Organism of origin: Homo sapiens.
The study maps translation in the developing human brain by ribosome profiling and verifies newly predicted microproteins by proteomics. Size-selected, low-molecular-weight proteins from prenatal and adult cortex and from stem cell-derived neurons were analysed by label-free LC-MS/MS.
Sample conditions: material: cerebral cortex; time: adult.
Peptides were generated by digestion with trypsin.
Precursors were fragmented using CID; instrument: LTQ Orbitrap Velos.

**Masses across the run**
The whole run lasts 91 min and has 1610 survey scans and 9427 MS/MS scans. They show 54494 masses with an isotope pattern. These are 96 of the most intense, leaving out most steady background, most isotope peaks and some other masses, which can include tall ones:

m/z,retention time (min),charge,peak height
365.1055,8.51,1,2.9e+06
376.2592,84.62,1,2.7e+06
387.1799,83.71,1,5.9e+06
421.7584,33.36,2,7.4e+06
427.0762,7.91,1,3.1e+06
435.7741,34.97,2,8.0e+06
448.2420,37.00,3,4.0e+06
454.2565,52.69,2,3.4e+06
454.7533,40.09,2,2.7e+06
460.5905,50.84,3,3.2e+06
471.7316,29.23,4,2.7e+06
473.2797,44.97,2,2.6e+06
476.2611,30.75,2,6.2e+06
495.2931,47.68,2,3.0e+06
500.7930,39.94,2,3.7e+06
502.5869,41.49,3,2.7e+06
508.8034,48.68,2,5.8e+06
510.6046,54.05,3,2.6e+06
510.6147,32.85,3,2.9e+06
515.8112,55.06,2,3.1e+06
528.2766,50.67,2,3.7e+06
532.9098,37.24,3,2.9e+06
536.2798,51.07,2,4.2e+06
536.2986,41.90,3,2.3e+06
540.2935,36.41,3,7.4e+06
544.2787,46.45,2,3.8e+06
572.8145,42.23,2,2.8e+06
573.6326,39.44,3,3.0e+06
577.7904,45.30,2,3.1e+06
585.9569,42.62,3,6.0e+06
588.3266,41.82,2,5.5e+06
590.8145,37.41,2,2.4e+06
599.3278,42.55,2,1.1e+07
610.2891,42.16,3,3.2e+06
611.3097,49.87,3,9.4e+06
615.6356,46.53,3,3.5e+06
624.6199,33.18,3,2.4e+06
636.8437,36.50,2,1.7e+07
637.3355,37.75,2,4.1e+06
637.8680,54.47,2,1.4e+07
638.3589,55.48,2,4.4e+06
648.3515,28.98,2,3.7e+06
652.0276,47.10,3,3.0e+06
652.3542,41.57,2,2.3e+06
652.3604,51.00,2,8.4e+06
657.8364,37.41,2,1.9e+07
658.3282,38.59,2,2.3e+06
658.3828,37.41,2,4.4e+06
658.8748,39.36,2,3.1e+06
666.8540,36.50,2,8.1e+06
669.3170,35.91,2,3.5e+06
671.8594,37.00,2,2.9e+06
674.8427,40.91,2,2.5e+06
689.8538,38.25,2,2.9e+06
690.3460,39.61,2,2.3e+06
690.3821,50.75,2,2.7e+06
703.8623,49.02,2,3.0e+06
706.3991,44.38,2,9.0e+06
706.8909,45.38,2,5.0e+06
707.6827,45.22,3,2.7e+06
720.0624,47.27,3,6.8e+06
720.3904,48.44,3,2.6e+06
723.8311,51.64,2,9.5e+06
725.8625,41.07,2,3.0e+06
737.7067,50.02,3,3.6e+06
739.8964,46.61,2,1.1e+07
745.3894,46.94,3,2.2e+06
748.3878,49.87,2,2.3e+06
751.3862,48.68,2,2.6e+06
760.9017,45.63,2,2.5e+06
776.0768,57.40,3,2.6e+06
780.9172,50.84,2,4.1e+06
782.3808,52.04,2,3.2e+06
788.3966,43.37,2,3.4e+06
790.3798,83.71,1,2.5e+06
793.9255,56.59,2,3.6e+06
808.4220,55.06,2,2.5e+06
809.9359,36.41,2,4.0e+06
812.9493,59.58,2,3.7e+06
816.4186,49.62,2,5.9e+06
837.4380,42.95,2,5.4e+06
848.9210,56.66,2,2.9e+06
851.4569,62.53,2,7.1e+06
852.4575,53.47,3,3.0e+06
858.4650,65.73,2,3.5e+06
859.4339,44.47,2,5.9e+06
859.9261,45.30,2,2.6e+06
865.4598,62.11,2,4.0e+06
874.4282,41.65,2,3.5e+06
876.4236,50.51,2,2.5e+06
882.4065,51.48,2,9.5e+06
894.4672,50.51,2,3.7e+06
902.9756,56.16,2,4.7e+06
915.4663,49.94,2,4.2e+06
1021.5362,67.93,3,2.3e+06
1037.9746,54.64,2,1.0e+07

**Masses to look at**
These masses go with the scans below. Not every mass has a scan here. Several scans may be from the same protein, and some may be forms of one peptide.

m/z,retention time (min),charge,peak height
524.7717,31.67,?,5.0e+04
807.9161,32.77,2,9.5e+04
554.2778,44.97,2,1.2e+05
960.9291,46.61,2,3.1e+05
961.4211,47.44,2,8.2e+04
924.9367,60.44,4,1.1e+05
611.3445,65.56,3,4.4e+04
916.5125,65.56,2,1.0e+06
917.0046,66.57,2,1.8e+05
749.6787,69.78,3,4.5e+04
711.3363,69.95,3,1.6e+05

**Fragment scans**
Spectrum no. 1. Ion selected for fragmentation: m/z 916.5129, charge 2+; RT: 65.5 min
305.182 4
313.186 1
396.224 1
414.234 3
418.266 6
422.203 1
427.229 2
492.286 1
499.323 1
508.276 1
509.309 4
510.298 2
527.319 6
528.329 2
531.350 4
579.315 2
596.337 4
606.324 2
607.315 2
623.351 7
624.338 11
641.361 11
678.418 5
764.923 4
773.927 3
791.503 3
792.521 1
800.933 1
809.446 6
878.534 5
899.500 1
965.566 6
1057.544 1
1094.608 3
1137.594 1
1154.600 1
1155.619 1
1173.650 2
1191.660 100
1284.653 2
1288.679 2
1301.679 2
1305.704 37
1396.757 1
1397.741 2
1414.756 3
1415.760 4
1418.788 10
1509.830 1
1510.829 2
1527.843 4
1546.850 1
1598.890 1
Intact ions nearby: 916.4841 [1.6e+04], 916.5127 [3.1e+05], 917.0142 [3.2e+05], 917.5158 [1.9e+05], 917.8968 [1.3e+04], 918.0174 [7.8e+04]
Fragment annotation: y3 (305.182), y4 (418.266), y5 (531.350), y6 (678.418), y7 (791.503), y8 (878.534), y9 (965.566), y10 (1094.608), y11 (1191.660), y11(2+) (596.337), y12 (1305.704), y13 (1418.788), y14 (1546.850), y14(2+) (773.927), y15(2+) (809.446), b4 (414.234), b5 (527.319), b6 (641.361), b11 (1154.600), b12 (1301.679), b13 (1414.756), b14 (1527.843), b15 (1598.890), y11-H2O (1173.650), y12-NH3 (1288.679), y14-H2O(2+) (764.923), y15-NH3(2+) (800.933), b4-H2O (396.224), b5-H2O (509.309), b6-H2O (623.351), b6-NH3 (624.338), b12-NH3 (1284.653), b13-H2O (1396.757), b13-NH3 (1397.741), b14-H2O (1509.830), a5 (499.323), int(LAQ) (313.186), int(AQLN) (427.229), b13 iso1 (1415.760), b14-H2O iso1 (1510.829)
Shortlist:
1. TLAQLNPESSLFIIASK | 0.99

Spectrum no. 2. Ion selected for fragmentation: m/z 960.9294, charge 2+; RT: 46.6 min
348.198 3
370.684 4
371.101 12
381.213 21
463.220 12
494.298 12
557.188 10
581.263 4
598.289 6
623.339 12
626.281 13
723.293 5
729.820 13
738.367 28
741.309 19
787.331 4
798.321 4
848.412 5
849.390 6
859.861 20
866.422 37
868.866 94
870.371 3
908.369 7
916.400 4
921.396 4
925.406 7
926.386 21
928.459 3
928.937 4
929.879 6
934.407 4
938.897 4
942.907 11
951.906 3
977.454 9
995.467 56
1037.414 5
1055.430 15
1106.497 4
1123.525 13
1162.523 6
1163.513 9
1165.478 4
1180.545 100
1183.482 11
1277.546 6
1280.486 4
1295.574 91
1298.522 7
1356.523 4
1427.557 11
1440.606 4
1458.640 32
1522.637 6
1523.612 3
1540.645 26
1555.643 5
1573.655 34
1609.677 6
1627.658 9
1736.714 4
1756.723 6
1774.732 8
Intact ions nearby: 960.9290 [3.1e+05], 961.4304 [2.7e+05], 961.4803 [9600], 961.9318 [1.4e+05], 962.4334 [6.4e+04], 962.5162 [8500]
Fragment annotation: y3 (381.213), y4 (494.298), y5 (623.339), y6 (738.367), y7 (866.422), y8 (995.467), y9 (1123.525), y10 (1180.545), y11 (1295.574), y12 (1458.640), y12(2+) (729.820), y13 (1573.655), y13(2+) (787.331), y14 (1736.714), y14(2+) (868.866), y15(2+) (925.406), b4 (463.220), b5 (626.281), b6 (741.309), b7 (798.321), b8 (926.386), b9 (1055.430), b10 (1183.482), b11 (1298.522), b12 (1427.557), b13 (1540.645), b14 (1627.658), b15 (1774.732), y7-H2O (848.412), y7-NH3 (849.390), y8-H2O (977.454), y9-NH3 (1106.497), y10-H2O (1162.523), y10-NH3 (1163.513), y11-H2O (1277.546), y12-H2O (1440.606), y13-H2O (1555.643), y14-H2O(2+) (859.861), y15-H2O(2+) (916.400), b6-H2O (723.293), b8-H2O (908.369), b9-H2O (1037.414), b10-H2O (1165.478), b11-H2O (1280.486), b13-H2O (1522.637), b13-NH3 (1523.612), b14-H2O (1609.677), b15-H2O (1756.723), a5 (598.289), int(YDYD) (557.188)
Shortlist:
1. ALYDYDGQEQDELSFK | 0.99

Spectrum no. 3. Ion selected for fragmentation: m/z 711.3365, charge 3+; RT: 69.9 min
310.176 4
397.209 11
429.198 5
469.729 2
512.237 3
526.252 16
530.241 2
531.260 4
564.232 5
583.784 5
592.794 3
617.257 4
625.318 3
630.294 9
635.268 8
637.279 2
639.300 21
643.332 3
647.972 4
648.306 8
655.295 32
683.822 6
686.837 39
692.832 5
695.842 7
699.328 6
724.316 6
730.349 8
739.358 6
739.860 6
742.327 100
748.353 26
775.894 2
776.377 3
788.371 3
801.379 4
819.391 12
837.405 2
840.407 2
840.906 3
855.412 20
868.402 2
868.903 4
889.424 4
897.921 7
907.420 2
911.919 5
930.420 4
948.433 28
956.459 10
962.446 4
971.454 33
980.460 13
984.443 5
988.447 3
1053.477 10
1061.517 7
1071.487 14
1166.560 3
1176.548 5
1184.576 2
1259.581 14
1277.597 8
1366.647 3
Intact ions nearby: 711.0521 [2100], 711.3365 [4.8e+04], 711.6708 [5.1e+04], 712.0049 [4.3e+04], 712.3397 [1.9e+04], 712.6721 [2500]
Fragment annotation: y2 (310.176), y3 (397.209), y4 (526.252), y5 (655.295), y6 (742.327), y7 (855.412), y8 (956.459), y9 (1071.487), y10 (1184.576), y10(2+) (592.794), y12(2+) (692.832), y17(2+) (980.460), b5 (564.232), b6 (635.268), b7 (748.353), b8 (819.391), b9 (948.433), b10 (1061.517), b11 (1176.548), b12 (1277.597), y5-H2O (637.279), y6-H2O (724.316), y7-H2O (837.405), y8-H2O(2+) (469.729), y9-H2O (1053.477), y10-H2O (1166.560), y10-H2O(2+) (583.784), y11-H2O(2+) (648.306), y12-H2O (1366.647), y12-H2O(2+) (683.822), y14-NH3(2+) (776.377), y15-H2O(2+) (840.407), y15-NH3(2+) (840.906), y16-H2O(2+) (897.921), y17-H2O(2+) (971.454), b6-H2O (617.257), b7-H2O (730.349), b8-H2O (801.379), b9-H2O (930.420), b12-H2O (1259.581), int(DEAI) (429.198)
Shortlist:
1. TAFDEAIAELDTLSEESYK | 0.99

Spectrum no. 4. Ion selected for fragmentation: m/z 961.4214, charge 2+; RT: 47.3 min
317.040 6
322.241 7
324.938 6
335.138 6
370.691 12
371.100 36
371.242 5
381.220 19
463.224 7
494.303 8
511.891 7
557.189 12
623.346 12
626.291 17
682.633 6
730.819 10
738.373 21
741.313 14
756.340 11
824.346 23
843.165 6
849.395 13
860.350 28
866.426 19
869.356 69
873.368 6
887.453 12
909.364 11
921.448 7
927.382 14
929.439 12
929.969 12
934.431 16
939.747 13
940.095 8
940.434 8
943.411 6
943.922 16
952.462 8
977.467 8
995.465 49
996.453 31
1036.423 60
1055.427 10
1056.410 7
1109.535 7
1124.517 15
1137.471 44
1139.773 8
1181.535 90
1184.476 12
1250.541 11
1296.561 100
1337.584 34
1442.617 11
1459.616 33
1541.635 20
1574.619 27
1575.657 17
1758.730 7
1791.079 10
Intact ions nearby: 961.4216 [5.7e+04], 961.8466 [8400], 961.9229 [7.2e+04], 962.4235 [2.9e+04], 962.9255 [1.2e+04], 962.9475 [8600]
Compared with scan 2, this peptide measures about 0.98 Da heavier. Shared peaks include scan 2's b5, b6, y3, y4, y5, y6, y7 and y8. Shifted by that mass: scan 2's b8 to 927.382, b9 to 1056.410, b10 to 1184.476, b13 to 1541.635, y9 to 1124.517.
Fragment annotation: y3 (381.220), y4 (494.303), y5 (623.346), y6 (738.373), y7 (866.426), y8 (995.465), y9 (1124.517), y10 (1181.535), y11 (1296.561), y12 (1459.616), y13 (1574.619), y14(2+) (869.356), b4 (463.224), b5 (626.291), b6 (741.313), b8 (927.382), b9 (1056.410), b10 (1184.476), b13 (1541.635), y7-NH3 (849.395), y8-H2O (977.467), y12-NH3 (1442.617), y14-H2O(2+) (860.350), b8-H2O (909.364), b15-NH3 (1758.730), int(YDYD) (557.189)
Shortlist:
1. ALYDYDGQ[Deamidated]EQDELSFK | 0.99

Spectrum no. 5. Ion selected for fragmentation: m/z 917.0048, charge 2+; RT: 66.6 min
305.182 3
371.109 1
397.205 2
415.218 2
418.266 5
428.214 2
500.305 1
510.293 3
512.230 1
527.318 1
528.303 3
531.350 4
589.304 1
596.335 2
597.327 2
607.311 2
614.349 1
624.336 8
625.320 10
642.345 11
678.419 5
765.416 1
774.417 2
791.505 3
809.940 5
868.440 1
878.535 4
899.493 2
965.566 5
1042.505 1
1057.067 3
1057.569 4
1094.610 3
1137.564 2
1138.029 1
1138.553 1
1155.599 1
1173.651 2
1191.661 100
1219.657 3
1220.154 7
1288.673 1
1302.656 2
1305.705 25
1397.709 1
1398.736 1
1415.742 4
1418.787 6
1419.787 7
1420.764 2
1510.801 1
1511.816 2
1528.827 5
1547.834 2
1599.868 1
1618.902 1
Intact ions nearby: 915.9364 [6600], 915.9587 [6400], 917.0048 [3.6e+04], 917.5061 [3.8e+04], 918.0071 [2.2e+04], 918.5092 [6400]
Compared with scan 1, this peptide measures about 0.98 Da heavier. Recurring here: scan 1's y7, y8, y9, y10, y11, y11(2+), y12 and y13. Moved by the same mass: scan 1's b4 to 415.218, b5 to 528.303, b6 to 642.345, b11 to 1155.599, b12 to 1302.656.
Fragment annotation: y3 (305.182), y4 (418.266), y5 (531.350), y6 (678.419), y7 (791.505), y8 (878.535), y9 (965.566), y10 (1094.610), y11 (1191.661), y11(2+) (596.335), y12 (1305.705), y13 (1418.787), y14 (1547.834), y14(2+) (774.417), y15(2+) (809.940), b4 (415.218), b5 (528.303), b6 (642.345), b8 (868.440), b10 (1042.505), b11 (1155.599), b12 (1302.656), b13 (1415.742), b14 (1528.827), b15 (1599.868), y11-H2O (1173.651), y12-NH3 (1288.673), y14-H2O(2+) (765.416), b4-H2O (397.205), b5-H2O (510.293), b6-H2O (624.336), b6-NH3 (625.320), b11-NH3 (1138.553), a5 (500.305), a6 (614.349), int(AQ[Deamidated]LN) (428.214), y13 iso1 (1419.787)
Shortlist:
1. TLAQ[Deamidated]LNPESSLFIIASK | 0.99

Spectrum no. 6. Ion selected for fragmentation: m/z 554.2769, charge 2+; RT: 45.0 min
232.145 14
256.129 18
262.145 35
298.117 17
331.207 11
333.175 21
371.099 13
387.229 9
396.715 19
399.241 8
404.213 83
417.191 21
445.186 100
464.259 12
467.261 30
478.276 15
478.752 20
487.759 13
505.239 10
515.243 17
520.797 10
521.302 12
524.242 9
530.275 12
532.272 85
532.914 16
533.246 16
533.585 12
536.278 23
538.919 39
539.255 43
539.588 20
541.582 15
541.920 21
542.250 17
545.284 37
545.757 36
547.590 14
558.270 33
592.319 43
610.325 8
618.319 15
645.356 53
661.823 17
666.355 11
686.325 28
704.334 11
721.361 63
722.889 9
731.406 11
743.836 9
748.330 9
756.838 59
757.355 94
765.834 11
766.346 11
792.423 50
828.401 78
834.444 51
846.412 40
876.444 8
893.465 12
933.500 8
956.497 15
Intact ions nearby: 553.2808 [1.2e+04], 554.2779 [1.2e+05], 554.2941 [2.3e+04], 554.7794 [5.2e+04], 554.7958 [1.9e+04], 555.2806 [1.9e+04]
Fragment annotation: y3 (333.175), y4 (404.213), y5 (532.272), y6 (645.356), y7 (792.423), y7(2+) (396.715), b5 (704.334), b7 (846.412), b8(2+) (487.759), y5-NH3 (515.243), b2-H2O (298.117), b3-H2O (445.186), b4-H2O (558.270), b5-H2O (686.325), b6-H2O (757.355), b7-H2O (828.401), b8-H2O (956.497), b8-H2O(2+) (478.752), p-NH3(2+) (545.757)
Shortlist:
1. EWFLQAAKD | 0.99

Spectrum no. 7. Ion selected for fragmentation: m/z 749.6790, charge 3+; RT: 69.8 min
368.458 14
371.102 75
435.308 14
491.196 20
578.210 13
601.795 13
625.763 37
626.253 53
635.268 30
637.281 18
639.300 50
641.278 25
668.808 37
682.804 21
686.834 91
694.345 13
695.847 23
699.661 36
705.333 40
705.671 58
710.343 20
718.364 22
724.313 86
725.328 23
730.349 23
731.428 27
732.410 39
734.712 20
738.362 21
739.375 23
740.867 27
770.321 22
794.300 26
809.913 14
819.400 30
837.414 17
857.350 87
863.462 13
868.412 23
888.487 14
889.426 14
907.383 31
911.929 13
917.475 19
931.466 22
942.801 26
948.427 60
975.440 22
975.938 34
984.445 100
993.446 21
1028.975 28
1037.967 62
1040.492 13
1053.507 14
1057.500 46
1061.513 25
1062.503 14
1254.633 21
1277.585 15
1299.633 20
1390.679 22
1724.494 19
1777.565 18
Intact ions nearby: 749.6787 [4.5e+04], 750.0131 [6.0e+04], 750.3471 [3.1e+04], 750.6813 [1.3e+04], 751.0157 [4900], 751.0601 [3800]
Against scan 3, the neutral mass is about 115.03 Da heavier. Shared peaks include scan 3's b6, b8, b9, b10 and b12. Moved by the same mass, divided by the ion's charge: that scan's y4 to 641.278 (y5 here), y5 to 770.321 (y6 here), y6 to 857.350 (y7 here), y17(2+) to 1037.967 (y18(2+) here).
Fragment annotation: y5 (641.278), y6 (770.321), y7 (857.350), y18(2+) (1037.967), b6 (635.268), b8 (819.400), b9 (948.427), b10 (1061.513), b12 (1277.585), b13 (1390.679), b19(2+) (1057.500), y18-H2O(2+) (1028.975), b7-H2O (730.349)
Shortlist:
1. TAFDEAIAELDTLSEESYKD | 0.99

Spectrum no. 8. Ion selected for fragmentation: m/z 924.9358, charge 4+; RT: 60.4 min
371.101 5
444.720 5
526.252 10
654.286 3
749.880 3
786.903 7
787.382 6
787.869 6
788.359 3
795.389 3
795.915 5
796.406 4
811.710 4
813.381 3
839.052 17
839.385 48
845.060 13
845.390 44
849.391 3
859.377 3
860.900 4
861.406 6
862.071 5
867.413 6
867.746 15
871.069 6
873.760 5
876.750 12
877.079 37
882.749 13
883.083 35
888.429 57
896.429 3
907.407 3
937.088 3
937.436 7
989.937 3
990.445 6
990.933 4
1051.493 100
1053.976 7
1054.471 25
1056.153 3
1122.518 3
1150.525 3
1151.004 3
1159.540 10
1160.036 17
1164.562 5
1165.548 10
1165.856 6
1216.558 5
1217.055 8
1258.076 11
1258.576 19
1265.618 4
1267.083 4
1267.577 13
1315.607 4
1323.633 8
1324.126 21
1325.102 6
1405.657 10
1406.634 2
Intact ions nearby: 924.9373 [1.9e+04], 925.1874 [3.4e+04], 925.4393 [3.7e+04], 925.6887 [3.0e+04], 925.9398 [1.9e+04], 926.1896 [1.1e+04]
Fragment annotation: y8 (888.429), y8(2+) (444.720), y9 (1051.493), y9(2+) (526.252), y10 (1164.562), y11 (1265.618), b15(2+) (787.382), b16(2+) (860.900), b18(2+) (989.937), b19(2+) (1054.471), b21(2+) (1159.540), b22(2+) (1216.558), b23(2+) (1267.083), b23(3+) (845.060), b24(2+) (1323.633), b24(3+) (882.749), b25(3+) (937.088), y14-NH3(2+) (786.903), y18-NH3(2+) (1053.976), b21-H2O(2+) (1150.525), b21-NH3(2+) (1151.004), b23-H2O(2+) (1258.076), b23-NH3(2+) (1258.576), b16(2+) iso1 (861.406), b24(3+) iso1 (883.083), b18(2+) iso1 (990.445), b21(2+) iso1 (1160.036), b22(2+) iso1 (1217.055), b23(2+) iso1 (1267.577), b24(2+) iso1 (1324.126)
Shortlist:
1. YGHGVSEEDKGFGPIFEEQ[Deamidated]PINTIYPEESLEGK | 0.40

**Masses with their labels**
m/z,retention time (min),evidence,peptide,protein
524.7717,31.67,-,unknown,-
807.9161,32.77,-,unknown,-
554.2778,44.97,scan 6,EWFLQAAKD,GPI
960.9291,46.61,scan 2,ALYDYDGQEQDELSFK,PACSIN1
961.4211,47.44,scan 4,ALYDYDGQ[Deamidated]EQDELSFK,PACSIN1
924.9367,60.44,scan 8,YGHGVSEEDKGFGPIFEEQ[Deamidated]PINTIYPEESLEGK (only a guess),"CNTN1, if the peptide is right"
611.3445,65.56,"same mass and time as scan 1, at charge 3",TLAQLNPESSLFIIASK,GPI
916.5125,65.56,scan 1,TLAQLNPESSLFIIASK,GPI
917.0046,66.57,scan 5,TLAQ[Deamidated]LNPESSLFIIASK,GPI
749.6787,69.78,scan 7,TAFDEAIAELDTLSEESYKD,YWHAZ
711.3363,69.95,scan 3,TAFDEAIAELDTLSEESYK,YWHAZ

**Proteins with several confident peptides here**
- Scans 1, 5 and 6: 2 peptides of Glucose-6-phosphate isomerase (GPI, P06744). These scans cover residues 195-211 and 227-235 of its 558 residues.
- Scans 3 and 7: 2 peptides of 14-3-3 protein zeta/delta (YWHAZ, P63104). These scans cover residues 194-213 of its 245 residues.